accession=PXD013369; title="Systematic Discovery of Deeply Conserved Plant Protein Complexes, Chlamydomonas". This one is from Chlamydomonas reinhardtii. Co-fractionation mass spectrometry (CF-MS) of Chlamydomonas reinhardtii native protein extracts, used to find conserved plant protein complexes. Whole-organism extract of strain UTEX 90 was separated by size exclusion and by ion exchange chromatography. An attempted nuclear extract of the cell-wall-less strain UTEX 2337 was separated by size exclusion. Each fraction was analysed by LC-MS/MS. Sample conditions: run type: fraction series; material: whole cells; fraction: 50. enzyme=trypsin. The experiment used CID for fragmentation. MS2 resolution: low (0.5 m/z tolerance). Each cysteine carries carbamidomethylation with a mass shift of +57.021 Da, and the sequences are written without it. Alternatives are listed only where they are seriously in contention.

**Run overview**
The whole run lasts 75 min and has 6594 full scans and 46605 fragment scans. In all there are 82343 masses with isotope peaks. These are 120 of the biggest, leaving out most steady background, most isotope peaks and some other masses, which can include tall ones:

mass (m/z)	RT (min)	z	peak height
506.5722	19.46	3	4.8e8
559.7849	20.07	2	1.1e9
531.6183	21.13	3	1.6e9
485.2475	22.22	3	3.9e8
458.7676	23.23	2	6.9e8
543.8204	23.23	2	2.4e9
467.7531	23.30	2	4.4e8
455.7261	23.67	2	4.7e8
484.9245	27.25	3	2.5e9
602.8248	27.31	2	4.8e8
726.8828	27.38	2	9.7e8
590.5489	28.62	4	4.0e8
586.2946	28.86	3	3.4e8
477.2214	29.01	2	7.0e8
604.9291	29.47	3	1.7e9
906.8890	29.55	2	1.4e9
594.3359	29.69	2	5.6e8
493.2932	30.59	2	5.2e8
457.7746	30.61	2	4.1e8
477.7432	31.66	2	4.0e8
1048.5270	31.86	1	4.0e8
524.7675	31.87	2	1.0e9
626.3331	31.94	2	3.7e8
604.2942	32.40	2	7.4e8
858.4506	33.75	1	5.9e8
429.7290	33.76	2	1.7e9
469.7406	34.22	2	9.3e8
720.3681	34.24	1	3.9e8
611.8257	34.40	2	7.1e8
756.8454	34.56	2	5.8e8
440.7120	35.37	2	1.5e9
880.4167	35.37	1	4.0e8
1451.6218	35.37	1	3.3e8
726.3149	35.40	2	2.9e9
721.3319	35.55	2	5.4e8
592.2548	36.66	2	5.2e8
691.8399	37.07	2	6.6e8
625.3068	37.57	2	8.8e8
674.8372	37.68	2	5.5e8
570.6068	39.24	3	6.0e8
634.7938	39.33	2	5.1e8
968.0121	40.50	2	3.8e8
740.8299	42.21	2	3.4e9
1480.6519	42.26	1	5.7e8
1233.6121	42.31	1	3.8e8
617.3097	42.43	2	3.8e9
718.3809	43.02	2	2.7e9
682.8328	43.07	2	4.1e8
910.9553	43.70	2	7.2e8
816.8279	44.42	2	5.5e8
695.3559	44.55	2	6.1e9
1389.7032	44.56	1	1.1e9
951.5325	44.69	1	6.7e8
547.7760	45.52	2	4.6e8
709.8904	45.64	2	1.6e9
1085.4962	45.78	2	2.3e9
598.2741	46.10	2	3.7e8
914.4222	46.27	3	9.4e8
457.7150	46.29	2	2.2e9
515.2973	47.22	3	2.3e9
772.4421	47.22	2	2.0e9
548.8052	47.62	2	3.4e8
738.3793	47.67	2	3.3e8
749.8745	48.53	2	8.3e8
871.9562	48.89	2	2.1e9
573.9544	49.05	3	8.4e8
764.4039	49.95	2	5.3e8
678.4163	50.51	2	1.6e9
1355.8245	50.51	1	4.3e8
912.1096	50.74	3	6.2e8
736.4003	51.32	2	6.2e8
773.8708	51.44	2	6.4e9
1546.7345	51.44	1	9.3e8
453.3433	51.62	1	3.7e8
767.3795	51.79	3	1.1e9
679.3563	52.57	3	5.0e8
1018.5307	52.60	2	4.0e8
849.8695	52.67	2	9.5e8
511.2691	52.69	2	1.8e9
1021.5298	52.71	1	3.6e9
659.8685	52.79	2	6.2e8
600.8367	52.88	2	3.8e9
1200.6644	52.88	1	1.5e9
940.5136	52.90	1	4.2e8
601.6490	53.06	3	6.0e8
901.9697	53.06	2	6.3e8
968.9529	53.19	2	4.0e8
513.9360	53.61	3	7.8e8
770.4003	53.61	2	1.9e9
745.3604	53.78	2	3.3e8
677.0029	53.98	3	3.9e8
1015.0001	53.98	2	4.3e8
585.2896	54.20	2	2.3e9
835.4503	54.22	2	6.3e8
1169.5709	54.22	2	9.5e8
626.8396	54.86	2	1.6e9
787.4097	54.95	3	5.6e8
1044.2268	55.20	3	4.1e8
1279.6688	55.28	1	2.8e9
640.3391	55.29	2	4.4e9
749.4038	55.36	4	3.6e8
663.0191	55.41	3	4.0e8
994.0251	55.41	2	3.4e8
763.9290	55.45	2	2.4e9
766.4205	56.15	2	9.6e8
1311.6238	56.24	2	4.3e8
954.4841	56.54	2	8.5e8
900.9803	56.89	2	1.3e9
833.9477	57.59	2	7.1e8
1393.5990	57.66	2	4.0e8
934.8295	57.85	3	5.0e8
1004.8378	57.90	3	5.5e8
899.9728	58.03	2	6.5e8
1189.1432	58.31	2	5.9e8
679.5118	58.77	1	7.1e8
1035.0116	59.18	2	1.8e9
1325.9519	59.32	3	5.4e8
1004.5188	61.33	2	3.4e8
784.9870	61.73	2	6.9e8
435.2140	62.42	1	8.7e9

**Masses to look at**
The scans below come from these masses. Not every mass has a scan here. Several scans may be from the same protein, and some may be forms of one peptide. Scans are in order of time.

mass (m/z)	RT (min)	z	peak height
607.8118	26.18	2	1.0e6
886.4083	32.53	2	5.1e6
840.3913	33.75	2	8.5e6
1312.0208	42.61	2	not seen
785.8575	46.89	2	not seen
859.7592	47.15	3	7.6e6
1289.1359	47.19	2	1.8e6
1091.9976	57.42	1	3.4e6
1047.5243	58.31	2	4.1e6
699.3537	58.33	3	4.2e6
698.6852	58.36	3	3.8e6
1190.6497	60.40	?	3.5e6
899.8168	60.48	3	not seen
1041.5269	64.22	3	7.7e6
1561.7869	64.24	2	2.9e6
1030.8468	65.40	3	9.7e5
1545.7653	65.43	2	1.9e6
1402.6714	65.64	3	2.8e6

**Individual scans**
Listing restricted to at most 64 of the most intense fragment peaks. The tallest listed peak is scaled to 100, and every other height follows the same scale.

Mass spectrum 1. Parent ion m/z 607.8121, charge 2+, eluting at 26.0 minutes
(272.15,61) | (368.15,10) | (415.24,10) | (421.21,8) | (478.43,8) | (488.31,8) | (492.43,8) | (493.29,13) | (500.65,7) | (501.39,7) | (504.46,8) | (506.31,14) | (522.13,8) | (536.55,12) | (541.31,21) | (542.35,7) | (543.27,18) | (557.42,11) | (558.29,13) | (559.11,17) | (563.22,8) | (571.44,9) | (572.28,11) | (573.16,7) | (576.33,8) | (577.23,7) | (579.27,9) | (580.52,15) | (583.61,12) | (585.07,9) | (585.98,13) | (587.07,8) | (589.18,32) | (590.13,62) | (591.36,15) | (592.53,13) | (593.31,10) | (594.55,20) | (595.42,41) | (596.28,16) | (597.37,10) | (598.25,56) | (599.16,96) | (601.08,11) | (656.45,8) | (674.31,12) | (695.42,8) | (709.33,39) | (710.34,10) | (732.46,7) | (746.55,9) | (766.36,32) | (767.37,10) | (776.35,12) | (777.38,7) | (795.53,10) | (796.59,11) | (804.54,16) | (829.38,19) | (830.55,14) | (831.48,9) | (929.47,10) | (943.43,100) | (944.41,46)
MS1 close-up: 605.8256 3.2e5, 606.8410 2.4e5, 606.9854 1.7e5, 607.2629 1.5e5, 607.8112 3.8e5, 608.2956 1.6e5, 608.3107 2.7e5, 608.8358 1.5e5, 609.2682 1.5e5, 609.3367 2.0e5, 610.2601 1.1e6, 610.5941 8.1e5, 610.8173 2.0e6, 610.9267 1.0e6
ID: ITAYGPAPGDPR
Reliability: 99%
Protein: cysteine desulfurase (CHLRE_12g525650v5, A0A2K3D4F5)
Matched peaks: y2 272.15, a4 421.21, b5-H2O 488.31, y10²⁺ 500.65, b5 506.31, y5 541.31, y5 iso1 542.35, parent-H2O²⁺ 599.16, b7-H2O 656.45, b7 674.31, y7 709.33, y7 iso1 710.34, y8 766.36, y8 iso1 767.37, y9 929.47, b10 943.43, b10 iso1 944.41

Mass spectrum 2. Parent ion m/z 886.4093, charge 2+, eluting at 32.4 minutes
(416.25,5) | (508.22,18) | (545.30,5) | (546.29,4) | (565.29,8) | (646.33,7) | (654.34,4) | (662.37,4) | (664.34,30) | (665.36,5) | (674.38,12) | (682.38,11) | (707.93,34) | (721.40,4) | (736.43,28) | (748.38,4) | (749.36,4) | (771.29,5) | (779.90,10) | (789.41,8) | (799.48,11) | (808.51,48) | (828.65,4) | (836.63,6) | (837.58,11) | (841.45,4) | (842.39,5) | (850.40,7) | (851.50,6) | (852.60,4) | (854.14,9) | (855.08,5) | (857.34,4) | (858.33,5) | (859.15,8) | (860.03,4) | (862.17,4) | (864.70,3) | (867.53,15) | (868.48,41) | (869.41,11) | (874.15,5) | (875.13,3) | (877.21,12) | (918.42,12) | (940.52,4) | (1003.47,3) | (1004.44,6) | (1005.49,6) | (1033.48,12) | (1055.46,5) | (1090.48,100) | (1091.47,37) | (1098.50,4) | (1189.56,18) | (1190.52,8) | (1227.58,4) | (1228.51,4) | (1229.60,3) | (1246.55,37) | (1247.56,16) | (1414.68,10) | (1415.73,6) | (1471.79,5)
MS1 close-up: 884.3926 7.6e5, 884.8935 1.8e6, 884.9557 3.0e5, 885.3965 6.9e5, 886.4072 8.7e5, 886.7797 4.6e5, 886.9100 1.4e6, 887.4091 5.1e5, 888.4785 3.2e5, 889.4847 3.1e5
ID: GVGSGPAGVGDEDEELQR
Reliability: 99%
Protein: Uncharacterized protein (CHLRE_09g406416v5, A0A2K3DF93)
Matched peaks: y3 416.25, b7-H2O 508.22, y4 545.30, b8-H2O 565.29, a9 654.34, b9-H2O 664.34, b9-H2O iso1 665.36, y5 674.38, b9 682.38, y13²⁺ 707.93, b10-H2O 721.40, y14²⁺ 736.43, y15²⁺ 779.90, y6 789.41, y16-H2O²⁺ 799.48, y16²⁺ 808.51, parent-H2O²⁺ 877.21, y7 918.42, y8 1033.48, y9 1090.48, y9 iso1 1091.47, b13 1098.50, y10 1189.56, y10 iso1 1190.52, b14 1227.58, y11 1246.55, y11 iso1 1247.56, y13 1414.68, y13 iso1 1415.73, y14 1471.79

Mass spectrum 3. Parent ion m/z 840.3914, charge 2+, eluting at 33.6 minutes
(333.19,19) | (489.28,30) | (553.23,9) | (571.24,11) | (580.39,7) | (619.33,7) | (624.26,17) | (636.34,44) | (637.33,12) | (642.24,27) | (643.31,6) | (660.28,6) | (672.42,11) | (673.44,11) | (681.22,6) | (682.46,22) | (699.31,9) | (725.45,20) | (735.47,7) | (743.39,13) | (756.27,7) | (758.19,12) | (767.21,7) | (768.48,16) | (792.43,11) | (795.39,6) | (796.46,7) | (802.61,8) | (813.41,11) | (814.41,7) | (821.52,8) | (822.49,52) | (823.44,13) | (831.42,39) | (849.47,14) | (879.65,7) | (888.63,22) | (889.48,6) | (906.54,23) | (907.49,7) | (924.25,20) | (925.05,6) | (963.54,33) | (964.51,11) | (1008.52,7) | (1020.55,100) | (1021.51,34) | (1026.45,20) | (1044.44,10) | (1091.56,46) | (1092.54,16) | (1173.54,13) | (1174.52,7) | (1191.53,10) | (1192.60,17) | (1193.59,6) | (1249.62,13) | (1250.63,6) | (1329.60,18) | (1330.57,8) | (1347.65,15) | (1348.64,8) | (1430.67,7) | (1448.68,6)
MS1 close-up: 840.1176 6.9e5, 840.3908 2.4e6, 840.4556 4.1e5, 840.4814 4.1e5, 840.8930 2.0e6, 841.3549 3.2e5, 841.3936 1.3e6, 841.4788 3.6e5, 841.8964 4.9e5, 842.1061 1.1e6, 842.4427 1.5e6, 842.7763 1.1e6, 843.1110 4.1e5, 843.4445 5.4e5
ID: GSGDGGGTAGGGGGVFGVTGR
Reliability: 99%
Protein: Uncharacterized protein (CHLRE_09g406416v5, A0A2K3DF93)
Matched peaks: y3 333.19, y5 489.28, b8-H2O 571.24, y6-NH3 619.33, y6 636.34, y6 iso1 637.33, b9-H2O 642.24, b9-H2O iso1 643.31, b9 660.28, y17-H2O²⁺ 673.44, y17²⁺ 682.46, b10-H2O 699.31, y7 735.47, b11-H2O 756.27, y19²⁺ 768.48, y8 792.43, b12-H2O 813.41, b12-H2O iso1 814.41, y9 849.47, y10 906.54, y10 iso1 907.49, y11 963.54, y11 iso1 964.51, y12 1020.55, y12 iso1 1021.51, b15-H2O 1026.45, b15 1044.44, y13 1091.56, y13 iso1 1092.54, b16-H2O 1173.54, b16 1191.53, y14 1192.60, y14 iso1 1193.59, y15 1249.62, y15 iso1 1250.63, b18-H2O 1329.60, b18-H2O iso1 1330.57, b18 1347.65, b18 iso1 1348.64, b19-H2O 1430.67, b19 1448.68

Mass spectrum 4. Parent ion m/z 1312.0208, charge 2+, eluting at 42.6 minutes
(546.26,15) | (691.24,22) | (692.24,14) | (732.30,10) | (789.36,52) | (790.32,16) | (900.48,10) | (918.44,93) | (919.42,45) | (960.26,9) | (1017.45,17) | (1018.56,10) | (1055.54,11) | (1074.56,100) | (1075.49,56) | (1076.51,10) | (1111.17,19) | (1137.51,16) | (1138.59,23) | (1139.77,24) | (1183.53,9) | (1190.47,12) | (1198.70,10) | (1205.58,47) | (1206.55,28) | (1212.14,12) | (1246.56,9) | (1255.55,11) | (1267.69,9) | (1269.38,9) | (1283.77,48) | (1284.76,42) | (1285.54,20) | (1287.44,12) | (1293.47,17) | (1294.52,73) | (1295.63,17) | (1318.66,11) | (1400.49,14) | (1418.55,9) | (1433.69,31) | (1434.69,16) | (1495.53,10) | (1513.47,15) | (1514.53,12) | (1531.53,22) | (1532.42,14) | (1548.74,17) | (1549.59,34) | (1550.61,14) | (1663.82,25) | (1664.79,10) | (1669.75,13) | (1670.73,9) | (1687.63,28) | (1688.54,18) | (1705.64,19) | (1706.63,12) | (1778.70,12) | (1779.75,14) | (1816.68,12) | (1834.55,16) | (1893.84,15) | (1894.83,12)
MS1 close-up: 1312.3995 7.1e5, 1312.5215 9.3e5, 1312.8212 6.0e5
ID: GGSGSGPDDDDDDDLMGVEGGEAAAGTR
Reliability: 99%
Protein: Uncharacterized protein (CHLRE_09g406416v5, A0A2K3DF93)
Matched peaks: y6 546.26, y8 732.30, y9 789.36, y9 iso1 790.32, y10-H2O 900.48, y10 918.44, y10 iso1 919.42, b11 960.26, y11 1017.45, y11 iso1 1018.56, y12 1074.56, y12 iso1 1075.49, y22²⁺ 1111.17, y23²⁺ 1139.77, b13 1190.47, y13 1205.58, y13 iso1 1206.55, y27²⁺ 1283.77, b14-H2O 1287.44, y14 1318.66, b15-H2O 1400.49, b15 1418.55, y15 1433.69, y15 iso1 1434.69, b16-H2O 1531.53, b16-H2O iso1 1532.42, y16 1548.74, b16 1549.59, b16 iso1 1550.61, y17 1663.82, y17 iso1 1664.79, b18-H2O 1687.63, b18-H2O iso1 1688.54, b18 1705.64, b18 iso1 1706.63, y18 1778.70, y18 iso1 1779.75, b19-H2O 1816.68, b19 1834.55, y19 1893.84, y19 iso1 1894.83

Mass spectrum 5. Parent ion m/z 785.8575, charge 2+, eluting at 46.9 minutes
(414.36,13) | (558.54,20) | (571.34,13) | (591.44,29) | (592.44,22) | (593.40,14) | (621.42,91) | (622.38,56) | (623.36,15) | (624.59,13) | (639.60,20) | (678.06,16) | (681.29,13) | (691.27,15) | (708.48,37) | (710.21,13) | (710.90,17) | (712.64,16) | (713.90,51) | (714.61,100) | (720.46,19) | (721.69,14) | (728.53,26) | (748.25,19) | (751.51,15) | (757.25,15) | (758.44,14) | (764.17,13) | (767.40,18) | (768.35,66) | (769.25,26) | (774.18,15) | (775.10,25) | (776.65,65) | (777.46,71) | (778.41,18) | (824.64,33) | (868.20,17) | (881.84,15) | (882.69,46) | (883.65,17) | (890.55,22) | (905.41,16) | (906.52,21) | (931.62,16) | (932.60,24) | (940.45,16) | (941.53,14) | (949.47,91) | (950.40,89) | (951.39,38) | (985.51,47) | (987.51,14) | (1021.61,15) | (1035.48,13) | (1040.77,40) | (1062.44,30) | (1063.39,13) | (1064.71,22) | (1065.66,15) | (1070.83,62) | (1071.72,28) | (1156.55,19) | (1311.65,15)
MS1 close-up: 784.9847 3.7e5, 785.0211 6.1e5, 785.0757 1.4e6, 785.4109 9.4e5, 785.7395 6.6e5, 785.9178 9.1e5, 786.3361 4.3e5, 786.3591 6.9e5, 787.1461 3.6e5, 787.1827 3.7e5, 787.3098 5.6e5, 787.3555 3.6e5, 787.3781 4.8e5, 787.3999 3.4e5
ID: M(ox)MEAAMLGVPYEGR
Reliability: 60%
Close rivals: MM(ox)EAAMLGVPYEGR (prob. 15%); MMEAAM(ox)LGVPYEGR (prob. 10%)
The doubt is over which residue is modified.
Protein: Uncharacterized protein (CHLRE_09g406416v5, A0A2K3DF93)
Matched peaks (top candidate): y5 621.42, b6 681.29, y13²⁺ 712.64, y6 720.46, parent-H2O²⁺ 776.65, y7 777.46, y7 iso1 778.41, y8 890.55, b9-H2O 932.60, y9 1021.61

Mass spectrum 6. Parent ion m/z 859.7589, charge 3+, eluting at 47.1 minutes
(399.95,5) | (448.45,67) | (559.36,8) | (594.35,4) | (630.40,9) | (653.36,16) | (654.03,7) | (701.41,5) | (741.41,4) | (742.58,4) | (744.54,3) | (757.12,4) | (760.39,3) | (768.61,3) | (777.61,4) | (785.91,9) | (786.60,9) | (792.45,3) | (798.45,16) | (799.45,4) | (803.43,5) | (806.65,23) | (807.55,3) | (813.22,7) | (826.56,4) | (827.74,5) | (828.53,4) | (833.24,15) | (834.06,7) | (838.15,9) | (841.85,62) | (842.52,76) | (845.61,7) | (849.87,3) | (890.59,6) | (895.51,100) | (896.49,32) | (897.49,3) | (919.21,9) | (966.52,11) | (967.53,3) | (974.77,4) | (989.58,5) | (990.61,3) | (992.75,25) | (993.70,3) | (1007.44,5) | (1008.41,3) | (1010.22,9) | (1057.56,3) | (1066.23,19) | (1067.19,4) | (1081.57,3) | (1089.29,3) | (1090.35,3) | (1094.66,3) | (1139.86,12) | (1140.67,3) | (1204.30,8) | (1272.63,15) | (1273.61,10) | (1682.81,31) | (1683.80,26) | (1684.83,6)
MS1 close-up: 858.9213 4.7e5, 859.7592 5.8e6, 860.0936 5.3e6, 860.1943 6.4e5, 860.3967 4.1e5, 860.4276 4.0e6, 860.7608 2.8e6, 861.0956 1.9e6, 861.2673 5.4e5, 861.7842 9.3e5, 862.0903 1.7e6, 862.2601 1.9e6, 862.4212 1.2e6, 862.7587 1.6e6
ID: AVEFFFEHPPAPNQAPPAAGGGAAAR
Reliability: 99%
Protein: Uncharacterized protein (CHLRE_09g406416v5, A0A2K3DF93)
Matched peaks: y10²⁺ 399.95, y11²⁺ 448.45, y7 559.36, b5 594.35, y8 630.40, y15²⁺ 653.36, y9 701.41, b6 741.41, b13²⁺ 742.58, y18²⁺ 785.91, y10 798.45, y10 iso1 799.45, b14²⁺ 806.65, b15-H2O²⁺ or b15-NH3²⁺ 833.24, b15²⁺ 841.85, b16²⁺ 890.59, y11 895.51, y11 iso1 896.49, y20²⁺ 919.21, y12 966.52, y12 iso1 967.53, b18²⁺ 974.77, y21²⁺ 992.75, b8 1007.44, b8 iso1 1008.41, b19²⁺ 1010.22, y22²⁺ 1066.23, y13 1094.66, y23²⁺ 1139.86, y24²⁺ 1204.30, b11 1272.63, b11 iso1 1273.61, b15 1682.81, b15 iso1 1683.80

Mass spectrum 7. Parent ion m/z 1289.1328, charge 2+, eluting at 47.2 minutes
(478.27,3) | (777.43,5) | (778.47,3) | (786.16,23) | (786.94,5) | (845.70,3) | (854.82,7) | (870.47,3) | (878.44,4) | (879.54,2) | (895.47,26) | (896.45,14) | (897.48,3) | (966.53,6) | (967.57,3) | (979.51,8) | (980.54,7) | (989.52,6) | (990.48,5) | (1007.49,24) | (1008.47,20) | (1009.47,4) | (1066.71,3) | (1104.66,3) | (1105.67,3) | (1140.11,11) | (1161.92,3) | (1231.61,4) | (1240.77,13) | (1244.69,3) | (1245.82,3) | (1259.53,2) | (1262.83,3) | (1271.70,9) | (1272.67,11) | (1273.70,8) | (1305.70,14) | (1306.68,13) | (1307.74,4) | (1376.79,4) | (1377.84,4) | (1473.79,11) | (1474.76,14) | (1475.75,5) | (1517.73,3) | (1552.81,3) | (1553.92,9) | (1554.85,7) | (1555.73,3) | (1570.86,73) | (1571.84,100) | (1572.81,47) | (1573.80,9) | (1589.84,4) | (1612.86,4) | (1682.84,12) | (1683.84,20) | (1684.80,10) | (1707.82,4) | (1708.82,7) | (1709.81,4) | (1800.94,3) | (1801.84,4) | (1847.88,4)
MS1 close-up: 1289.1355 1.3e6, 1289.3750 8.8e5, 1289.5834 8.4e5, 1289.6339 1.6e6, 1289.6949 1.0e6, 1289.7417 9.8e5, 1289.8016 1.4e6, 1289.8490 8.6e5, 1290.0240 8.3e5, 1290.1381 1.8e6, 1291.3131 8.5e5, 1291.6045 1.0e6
Same neutral mass as scan 6, at another charge and at about the same time. Shared peaks include that scan's b8, b11, b15, y11, y12 and y18²⁺.
ID: AVEFFFEHPPAPNQAPPAAGGGAAAR
Reliability: 90%
Protein: Uncharacterized protein (CHLRE_09g406416v5, A0A2K3DF93)
Matched peaks: y18²⁺ 786.16, b7 870.47, y11-NH3 878.44, y11-NH3 iso1 879.54, y11 895.47, y11 iso1 896.45, y12 966.53, y12 iso1 967.57, a8 979.51, b8-H2O 989.52, b8 1007.49, b9 1104.66, a11 1244.69, b11 1272.67, b11 iso1 1273.70, y15 1305.70, y15 iso1 1306.68, y16 1376.79, y16 iso1 1377.84, y17 1473.79, y18-H2O 1552.81, y18 1570.86, b15 1682.84, y19 1707.82

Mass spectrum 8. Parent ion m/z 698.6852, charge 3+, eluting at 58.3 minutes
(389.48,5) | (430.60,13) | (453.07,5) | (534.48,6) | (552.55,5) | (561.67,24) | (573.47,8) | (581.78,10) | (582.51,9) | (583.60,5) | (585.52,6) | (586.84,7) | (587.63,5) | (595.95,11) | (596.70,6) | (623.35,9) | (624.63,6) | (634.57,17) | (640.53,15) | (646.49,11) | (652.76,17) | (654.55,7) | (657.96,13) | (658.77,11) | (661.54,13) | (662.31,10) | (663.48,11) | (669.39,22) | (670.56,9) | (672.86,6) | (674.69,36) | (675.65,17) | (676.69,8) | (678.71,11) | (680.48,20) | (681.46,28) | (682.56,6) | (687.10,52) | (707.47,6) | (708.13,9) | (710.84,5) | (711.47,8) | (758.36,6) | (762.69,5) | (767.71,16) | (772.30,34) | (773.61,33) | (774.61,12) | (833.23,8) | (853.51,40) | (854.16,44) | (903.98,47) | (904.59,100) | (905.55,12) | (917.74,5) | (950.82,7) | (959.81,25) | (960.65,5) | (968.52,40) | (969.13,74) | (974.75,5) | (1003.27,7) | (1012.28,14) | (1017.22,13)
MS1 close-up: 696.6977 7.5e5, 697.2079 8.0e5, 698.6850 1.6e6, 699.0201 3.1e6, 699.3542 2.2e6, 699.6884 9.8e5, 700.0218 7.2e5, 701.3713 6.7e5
ID: ASETYEVHSWMVLMGILK
Reliability: 99%
Protein: ATP-dependent Clp protease ATP-binding subunit CLPT4, chloroplastic (CLPT4, A8J353)
Matched peaks: b4 389.48, y4 430.60, y8²⁺ 453.07, b5-H2O 534.48, b5 552.55, y5 561.67, b10²⁺ 595.95, y16³⁺ 646.49, y11²⁺ 657.96, b11²⁺ 661.54, b6-H2O 663.48, y6 674.69, y6 iso1 675.65, b6 681.46, b6 iso1 682.56, b13²⁺ 767.71, y13²⁺ 772.30, y7 773.61, y7 iso1 774.61, b14²⁺ 833.23, y14²⁺ 853.51, y15²⁺ 903.98, y8 904.59, y8 iso1 905.55, b8 917.74, y16²⁺ 968.52, b17²⁺ 974.75, y17²⁺ 1012.28

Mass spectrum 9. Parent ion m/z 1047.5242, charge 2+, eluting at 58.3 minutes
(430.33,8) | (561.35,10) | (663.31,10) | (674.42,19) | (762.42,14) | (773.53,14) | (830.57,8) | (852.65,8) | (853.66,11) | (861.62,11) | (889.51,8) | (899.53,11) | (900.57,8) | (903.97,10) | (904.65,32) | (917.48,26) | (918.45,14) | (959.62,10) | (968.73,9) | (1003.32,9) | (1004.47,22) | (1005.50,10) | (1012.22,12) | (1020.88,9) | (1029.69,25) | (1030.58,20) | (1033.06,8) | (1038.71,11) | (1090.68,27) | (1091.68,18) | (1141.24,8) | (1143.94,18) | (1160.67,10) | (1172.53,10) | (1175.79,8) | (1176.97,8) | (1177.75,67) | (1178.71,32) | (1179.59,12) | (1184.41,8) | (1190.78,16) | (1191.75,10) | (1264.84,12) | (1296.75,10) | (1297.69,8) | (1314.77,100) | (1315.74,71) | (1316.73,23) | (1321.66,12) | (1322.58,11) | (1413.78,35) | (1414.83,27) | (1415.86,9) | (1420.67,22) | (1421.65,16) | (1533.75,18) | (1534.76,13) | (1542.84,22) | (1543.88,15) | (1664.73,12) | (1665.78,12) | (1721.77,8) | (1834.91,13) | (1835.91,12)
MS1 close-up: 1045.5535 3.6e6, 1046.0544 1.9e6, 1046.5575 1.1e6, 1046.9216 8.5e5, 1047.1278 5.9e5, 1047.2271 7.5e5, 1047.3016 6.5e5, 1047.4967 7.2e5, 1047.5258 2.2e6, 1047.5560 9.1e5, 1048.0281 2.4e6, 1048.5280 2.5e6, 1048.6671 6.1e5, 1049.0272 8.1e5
The same neutral mass as scan 8, in a different charge state and at about the same time. Recurring here: scan 8's y5, y6, y7, y8, y14²⁺, y15²⁺, y16²⁺ and y17²⁺.
ID: ASETYEVHSWMVLMGILK
Reliability: 99%
Protein: ATP-dependent Clp protease ATP-binding subunit CLPT4, chloroplastic (CLPT4, A8J353)
Matched peaks: y4 430.33, y5 561.35, b6-H2O 663.31, y6 674.42, b7-H2O 762.42, y7 773.53, y14²⁺ 853.66, b15²⁺ 861.62, a8 889.51, b8-H2O 899.53, b8-H2O iso1 900.57, y15²⁺ 903.97, y8 904.65, b8 917.48, b8 iso1 918.45, y16²⁺ 968.73, b9 1004.47, b9 iso1 1005.50, y17²⁺ 1012.22, parent-H2O²⁺ 1038.71, y9 1090.68, y9 iso1 1091.68, y10-NH3 1160.67, b10-H2O 1172.53, y10 1177.75, y10 iso1 1178.71, y11-H2O 1296.75, y11 1314.77, y11 iso1 1315.74, b11 1321.66, b11 iso1 1322.58, y12 1413.78, y12 iso1 1414.83, b12 1420.67, b12 iso1 1421.65, b13 1533.75, b13 iso1 1534.76, y13 1542.84, y13 iso1 1543.88, b14 1664.73, b14 iso1 1665.78, b15 1721.77, b16 1834.91, b16 iso1 1835.91

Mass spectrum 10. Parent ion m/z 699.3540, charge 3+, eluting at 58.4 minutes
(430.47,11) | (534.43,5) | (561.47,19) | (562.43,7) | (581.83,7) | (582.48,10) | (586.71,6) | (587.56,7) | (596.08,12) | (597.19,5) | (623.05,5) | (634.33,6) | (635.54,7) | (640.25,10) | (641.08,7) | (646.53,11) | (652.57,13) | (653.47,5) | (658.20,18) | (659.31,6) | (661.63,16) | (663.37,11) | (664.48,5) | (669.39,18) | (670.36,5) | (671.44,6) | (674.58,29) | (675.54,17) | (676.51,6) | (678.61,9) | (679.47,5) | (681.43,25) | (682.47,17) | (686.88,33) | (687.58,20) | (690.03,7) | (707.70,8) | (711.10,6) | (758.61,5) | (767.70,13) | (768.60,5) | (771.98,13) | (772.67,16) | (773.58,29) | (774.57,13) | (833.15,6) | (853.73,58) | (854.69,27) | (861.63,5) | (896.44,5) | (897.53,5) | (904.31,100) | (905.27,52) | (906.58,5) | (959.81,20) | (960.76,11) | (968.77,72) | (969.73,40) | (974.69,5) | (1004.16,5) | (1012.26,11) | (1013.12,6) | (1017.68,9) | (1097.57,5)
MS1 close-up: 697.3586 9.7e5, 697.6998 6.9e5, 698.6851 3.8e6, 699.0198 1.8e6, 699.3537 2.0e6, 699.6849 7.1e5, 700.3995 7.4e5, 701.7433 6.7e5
ID: ASETYEVHSWMVLMGILK as its M+2 isotope
Reliability: 99%
Protein: ATP-dependent Clp protease ATP-binding subunit CLPT4, chloroplastic (CLPT4, A8J353)
Matched peaks: y4 430.47, y5 561.47, y5 iso1 562.43, b10²⁺ 596.08, b11-H2O²⁺ 652.57, y11²⁺ 658.20, b11²⁺ 661.63, b6-H2O 663.37, b6-H2O iso1 664.48, y6 674.58, b6 681.43, y12²⁺ 707.70, b12²⁺ 711.10, b13²⁺ 767.70, y13²⁺ 771.98, y7 773.58, y7 iso1 774.57, b14²⁺ 833.15, y14²⁺ 853.73, b15²⁺ 861.63, y15²⁺ 904.31, y16²⁺ 968.77, b17²⁺ 974.69, y17²⁺ 1012.26

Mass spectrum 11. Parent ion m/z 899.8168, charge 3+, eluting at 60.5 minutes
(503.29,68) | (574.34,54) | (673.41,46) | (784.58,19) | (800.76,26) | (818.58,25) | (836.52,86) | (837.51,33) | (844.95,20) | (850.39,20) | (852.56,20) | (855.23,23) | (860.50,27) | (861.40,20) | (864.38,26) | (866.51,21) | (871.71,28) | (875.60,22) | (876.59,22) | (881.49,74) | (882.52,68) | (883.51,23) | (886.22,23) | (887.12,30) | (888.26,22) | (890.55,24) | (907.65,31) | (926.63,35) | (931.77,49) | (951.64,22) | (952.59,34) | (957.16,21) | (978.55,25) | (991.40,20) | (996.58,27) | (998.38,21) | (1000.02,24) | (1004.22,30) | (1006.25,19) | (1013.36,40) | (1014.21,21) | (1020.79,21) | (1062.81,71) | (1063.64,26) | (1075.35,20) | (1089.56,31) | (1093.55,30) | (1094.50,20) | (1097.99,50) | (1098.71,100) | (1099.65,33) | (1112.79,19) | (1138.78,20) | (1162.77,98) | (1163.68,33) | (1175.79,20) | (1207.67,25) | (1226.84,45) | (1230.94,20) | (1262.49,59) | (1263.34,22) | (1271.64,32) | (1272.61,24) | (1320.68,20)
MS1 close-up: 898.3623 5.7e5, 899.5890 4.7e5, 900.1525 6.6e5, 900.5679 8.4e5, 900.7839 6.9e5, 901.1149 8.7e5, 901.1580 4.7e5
ID: LISLVHVSNVLGCVLDAAYVAEQAR
Reliability: 99%
Protein: cysteine desulfurase (CHLRE_12g525650v5, A0A2K3D4F5)
Matched peaks: y4 503.29, y5 574.34, y6 673.41, y15²⁺ 818.58, y7 836.52, y7 iso1 837.51, b16²⁺ 860.50, y8 907.65, b18²⁺ 931.77, y9 978.55, b19-H2O²⁺ 1004.22, b19²⁺ 1013.36, b20²⁺ 1062.81, y10 1093.55, y10 iso1 1094.50, b21²⁺ 1097.99, b22²⁺ 1162.77, b11 1175.79, b23²⁺ 1226.84, b24²⁺ 1262.49

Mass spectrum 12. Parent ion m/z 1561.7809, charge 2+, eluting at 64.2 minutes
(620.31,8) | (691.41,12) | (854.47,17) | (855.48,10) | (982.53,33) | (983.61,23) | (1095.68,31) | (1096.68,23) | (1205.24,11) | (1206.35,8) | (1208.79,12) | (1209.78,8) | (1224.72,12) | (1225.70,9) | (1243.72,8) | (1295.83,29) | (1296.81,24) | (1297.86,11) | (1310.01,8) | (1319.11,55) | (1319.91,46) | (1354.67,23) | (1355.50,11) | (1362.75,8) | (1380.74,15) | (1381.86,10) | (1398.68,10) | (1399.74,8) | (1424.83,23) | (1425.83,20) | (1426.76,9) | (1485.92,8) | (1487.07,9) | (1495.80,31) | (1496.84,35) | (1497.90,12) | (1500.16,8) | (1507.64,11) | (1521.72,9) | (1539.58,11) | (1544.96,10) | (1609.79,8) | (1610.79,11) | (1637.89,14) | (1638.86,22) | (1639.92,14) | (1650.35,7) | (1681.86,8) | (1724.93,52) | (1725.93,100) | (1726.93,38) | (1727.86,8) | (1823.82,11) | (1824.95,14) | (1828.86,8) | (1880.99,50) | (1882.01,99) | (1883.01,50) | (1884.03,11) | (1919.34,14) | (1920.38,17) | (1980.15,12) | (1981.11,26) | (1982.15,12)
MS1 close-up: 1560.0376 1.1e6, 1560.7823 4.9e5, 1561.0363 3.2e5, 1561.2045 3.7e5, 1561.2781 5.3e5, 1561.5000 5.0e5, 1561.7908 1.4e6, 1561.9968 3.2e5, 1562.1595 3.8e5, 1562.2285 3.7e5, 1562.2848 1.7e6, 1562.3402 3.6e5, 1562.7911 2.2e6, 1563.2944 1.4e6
ID: ATATAAPSELDDVGVSAAAESIIQYAINFAR
Reliability: 99%
Protein: ATP-dependent Clp protease ATP-binding subunit CLPT4, chloroplastic (CLPT4, A8J353)
Matched peaks: y5 620.31, y6 691.41, y7 854.47, y7 iso1 855.48, y8 982.53, y8 iso1 983.61, y9 1095.68, y9 iso1 1096.68, y10 1208.79, y10 iso1 1209.78, b13-H2O 1224.72, b13-H2O iso1 1225.70, y11 1295.83, y11 iso1 1296.81, y25²⁺ 1319.11, y26²⁺ 1354.67, b15-H2O or y27-H2O²⁺ 1380.74, b15 1398.68, b15 iso1 1399.74, y12 1424.83, y12 iso1 1425.83, y13 1495.80, y13 iso1 1496.84, b18-H2O 1609.79, y15 1637.89, b19-NH3 1681.86, y16 1724.93, y18 1880.99, y19 1980.15

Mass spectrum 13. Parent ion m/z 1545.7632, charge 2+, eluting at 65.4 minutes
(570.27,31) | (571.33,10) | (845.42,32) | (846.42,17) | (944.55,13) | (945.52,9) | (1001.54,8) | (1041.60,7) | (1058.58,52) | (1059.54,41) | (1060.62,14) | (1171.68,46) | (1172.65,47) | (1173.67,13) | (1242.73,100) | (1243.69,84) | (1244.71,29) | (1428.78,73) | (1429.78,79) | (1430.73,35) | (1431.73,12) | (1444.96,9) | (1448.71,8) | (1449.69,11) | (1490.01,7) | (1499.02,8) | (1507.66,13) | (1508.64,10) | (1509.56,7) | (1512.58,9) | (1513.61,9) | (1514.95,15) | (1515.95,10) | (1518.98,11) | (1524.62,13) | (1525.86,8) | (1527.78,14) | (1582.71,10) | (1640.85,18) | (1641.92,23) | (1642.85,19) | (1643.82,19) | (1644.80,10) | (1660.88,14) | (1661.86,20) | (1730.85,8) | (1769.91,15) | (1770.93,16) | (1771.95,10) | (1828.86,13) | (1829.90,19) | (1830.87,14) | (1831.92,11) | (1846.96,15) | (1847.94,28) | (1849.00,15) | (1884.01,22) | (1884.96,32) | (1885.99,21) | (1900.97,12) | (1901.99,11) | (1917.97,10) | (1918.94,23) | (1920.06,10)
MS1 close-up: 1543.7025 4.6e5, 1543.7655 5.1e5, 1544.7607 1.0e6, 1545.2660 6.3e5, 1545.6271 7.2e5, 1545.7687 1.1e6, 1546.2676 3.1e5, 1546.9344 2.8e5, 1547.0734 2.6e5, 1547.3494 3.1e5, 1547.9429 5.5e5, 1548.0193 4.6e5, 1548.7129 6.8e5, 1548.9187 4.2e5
ID: SLGLEDLYGAWN(deam)EVLWALNVCDGLQPR as its M+1 isotope
Reliability: 35%
Close rivals: SLGLEDLYGAWNEVLWALNVCDGLQPR as its M+2 isotope (prob. 35%); SLGLEDLYGAWNEVLWALN(deam)VCDGLQPR as its M+1 isotope (prob. 15%)
Either deamidation, or the instrument picked a heavier isotope.
Protein: ATP-dependent Clp protease ATP-binding subunit CLPT4, chloroplastic (CLPT4, A8J353)
Matched peaks (top candidate): y5 570.27, y5 iso1 571.33, y7 845.42, y7 iso1 846.42, y8 944.55, y8 iso1 945.52, b10-H2O 1001.54, y9-NH3 1041.60, y9 1058.58, y9 iso1 1059.54, y10 1171.68, y20-H2O²⁺ 1172.65, y11 1242.73, y11 iso1 1243.69, y12 1428.78, y12 iso1 1429.78, b13 1449.69, y14 1640.85, b15 1661.86, y15 1769.91, y15 iso1 1770.93, b16-H2O 1829.90, b16 1847.94, b16 iso1 1849.00, y16 1884.96, y16 iso1 1885.99, b17-H2O 1900.97, b17 1918.94, b17 iso1 1920.06

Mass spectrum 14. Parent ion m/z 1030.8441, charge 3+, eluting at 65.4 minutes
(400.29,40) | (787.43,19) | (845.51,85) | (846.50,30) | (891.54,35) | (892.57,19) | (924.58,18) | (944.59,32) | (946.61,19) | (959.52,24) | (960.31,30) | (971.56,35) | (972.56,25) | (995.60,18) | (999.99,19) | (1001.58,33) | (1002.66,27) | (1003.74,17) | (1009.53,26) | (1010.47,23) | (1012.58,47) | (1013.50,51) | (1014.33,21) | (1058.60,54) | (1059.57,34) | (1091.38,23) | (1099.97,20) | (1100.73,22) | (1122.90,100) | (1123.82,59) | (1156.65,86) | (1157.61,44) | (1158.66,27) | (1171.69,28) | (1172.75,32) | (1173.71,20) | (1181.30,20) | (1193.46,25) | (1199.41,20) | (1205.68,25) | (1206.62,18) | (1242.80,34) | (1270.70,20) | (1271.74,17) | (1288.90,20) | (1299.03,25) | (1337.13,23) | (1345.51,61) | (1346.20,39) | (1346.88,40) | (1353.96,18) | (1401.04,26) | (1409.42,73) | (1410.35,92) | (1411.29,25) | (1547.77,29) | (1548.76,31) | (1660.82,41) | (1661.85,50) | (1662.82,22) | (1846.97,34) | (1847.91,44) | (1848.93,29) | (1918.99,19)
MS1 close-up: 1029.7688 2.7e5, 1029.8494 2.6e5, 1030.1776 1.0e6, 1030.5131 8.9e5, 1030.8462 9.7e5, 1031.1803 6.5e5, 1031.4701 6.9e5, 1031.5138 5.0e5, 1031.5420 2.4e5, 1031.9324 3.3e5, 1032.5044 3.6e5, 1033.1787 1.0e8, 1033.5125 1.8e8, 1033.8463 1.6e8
ID: SLGLEDLYGAWN(deam)EVLWALNVCDGLQPR as its M+1 isotope
Reliability: 80%
Close rivals: SLGLEDLYGAWNEVLWALNVCDGLQPR as its M+2 isotope (prob. 5%)
Either deamidation, or the instrument picked a heavier isotope.
Protein: ATP-dependent Clp protease ATP-binding subunit CLPT4, chloroplastic (CLPT4, A8J353)
Matched peaks (top candidate): y3 400.29, y7 845.51, y7 iso1 846.50, b8 891.54, b8 iso1 892.57, b16²⁺ 924.58, y8 944.59, b17²⁺ 960.31, b10-H2O 1001.58, y9 1058.60, y9 iso1 1059.57, y19²⁺ 1099.97, b20²⁺ 1122.90, y10 1171.69, b11 1205.68, b11 iso1 1206.62, y11 1242.80, b24²⁺ 1345.51, b25-H2O²⁺ 1401.04, b14 1548.76, b15 1661.85, b15 iso1 1662.82, b16 1847.91, b16 iso1 1848.93, b17 1918.99

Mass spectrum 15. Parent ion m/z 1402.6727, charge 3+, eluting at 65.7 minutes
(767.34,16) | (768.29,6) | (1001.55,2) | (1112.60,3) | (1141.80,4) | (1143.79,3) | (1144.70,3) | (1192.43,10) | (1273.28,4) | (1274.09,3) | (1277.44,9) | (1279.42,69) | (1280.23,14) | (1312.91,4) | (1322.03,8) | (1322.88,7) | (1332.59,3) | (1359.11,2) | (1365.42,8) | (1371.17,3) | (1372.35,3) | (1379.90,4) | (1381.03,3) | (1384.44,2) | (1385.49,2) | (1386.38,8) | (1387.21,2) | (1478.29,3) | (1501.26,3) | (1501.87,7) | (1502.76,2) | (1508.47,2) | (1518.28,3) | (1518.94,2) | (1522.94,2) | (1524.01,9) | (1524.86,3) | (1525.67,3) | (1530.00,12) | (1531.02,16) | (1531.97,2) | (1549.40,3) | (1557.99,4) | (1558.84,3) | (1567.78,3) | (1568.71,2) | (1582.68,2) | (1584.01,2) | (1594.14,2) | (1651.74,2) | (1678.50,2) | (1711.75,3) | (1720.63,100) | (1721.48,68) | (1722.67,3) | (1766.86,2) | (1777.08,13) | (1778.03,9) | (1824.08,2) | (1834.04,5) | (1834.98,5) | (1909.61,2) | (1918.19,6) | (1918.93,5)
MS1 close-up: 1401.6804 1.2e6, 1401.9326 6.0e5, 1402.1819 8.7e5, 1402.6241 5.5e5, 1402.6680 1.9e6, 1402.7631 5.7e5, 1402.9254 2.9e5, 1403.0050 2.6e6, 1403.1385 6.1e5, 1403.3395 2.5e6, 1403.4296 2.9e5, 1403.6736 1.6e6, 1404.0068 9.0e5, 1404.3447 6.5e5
ID: (ac)-AEEPANLPDLLTEFAGITGASELVAEHYLSACNYDLNR
Reliability: 90%
Protein: Uncharacterized protein (CHLRE_09g406416v5, A0A2K3DF93)
Matched peaks: b7 767.34, b7 iso1 768.29, y9 1112.60, y21²⁺ 1192.43, y23²⁺ 1277.44, y35³⁺ 1279.42, y24²⁺ 1312.91, y25²⁺ 1386.38, y27²⁺ 1501.26, y28²⁺ 1557.99, b14 1582.68, y31²⁺ 1720.63, y32²⁺ 1777.08, y33²⁺ 1834.04, y35²⁺ 1918.19

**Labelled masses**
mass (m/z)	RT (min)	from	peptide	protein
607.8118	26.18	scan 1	ITAYGPAPGDPR	cysteine desulfurase (A0A2K3D4F5)
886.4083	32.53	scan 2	GVGSGPAGVGDEDEELQR	Uncharacterized protein (A0A2K3DF93)
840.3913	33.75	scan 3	GSGDGGGTAGGGGGVFGVTGR	Uncharacterized protein (A0A2K3DF93)
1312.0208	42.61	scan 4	GGSGSGPDDDDDDDLMGVEGGEAAAGTR	Uncharacterized protein (A0A2K3DF93)
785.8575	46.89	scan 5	M(ox)MEAAMLGVPYEGR (site uncertain)	Uncharacterized protein (A0A2K3DF93)
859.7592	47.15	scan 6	AVEFFFEHPPAPNQAPPAAGGGAAAR	Uncharacterized protein (A0A2K3DF93)
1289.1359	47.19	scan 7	AVEFFFEHPPAPNQAPPAAGGGAAAR	Uncharacterized protein (A0A2K3DF93)
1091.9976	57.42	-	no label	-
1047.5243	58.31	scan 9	ASETYEVHSWMVLMGILK	CLPT4
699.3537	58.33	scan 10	ASETYEVHSWMVLMGILK as its M+2 isotope	CLPT4
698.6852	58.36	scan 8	ASETYEVHSWMVLMGILK	CLPT4
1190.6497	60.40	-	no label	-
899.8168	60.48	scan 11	LISLVHVSNVLGCVLDAAYVAEQAR	cysteine desulfurase (A0A2K3D4F5)
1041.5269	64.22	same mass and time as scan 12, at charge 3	ATATAAPSELDDVGVSAAAESIIQYAINFAR	CLPT4
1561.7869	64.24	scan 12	ATATAAPSELDDVGVSAAAESIIQYAINFAR	CLPT4
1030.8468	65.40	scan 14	SLGLEDLYGAWN(deam)EVLWALNVCDGLQPR as its M+1 isotope (uncertain)	CLPT4
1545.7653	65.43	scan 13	SLGLEDLYGAWN(deam)EVLWALNVCDGLQPR as its M+1 isotope (uncertain)	CLPT4
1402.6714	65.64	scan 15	(ac)-AEEPANLPDLLTEFAGITGASELVAEHYLSACNYDLNR	Uncharacterized protein (A0A2K3DF93)

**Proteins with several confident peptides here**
- Scans 1 and 11: 2 peptides of cysteine desulfurase (CHLRE_12g525650v5, A0A2K3D4F5). These scans cover residues 217-241 and 373-384 of its 470 residues.
- Scans 2, 3, 4, 5, 6, 7 and 15: 6 peptides of Uncharacterized protein (CHLRE_09g406416v5, A0A2K3DF93). These scans cover residues 2-65, 78-126, 131-148 and 378-391 of its 449 residues.
- Scans 8, 9, 10, 12, 13 and 14: 3 peptides of ATP-dependent Clp protease ATP-binding subunit CLPT4, chloroplastic (CLPT4, A8J353). These scans cover residues 65-113 and 125-151 of its 244 residues.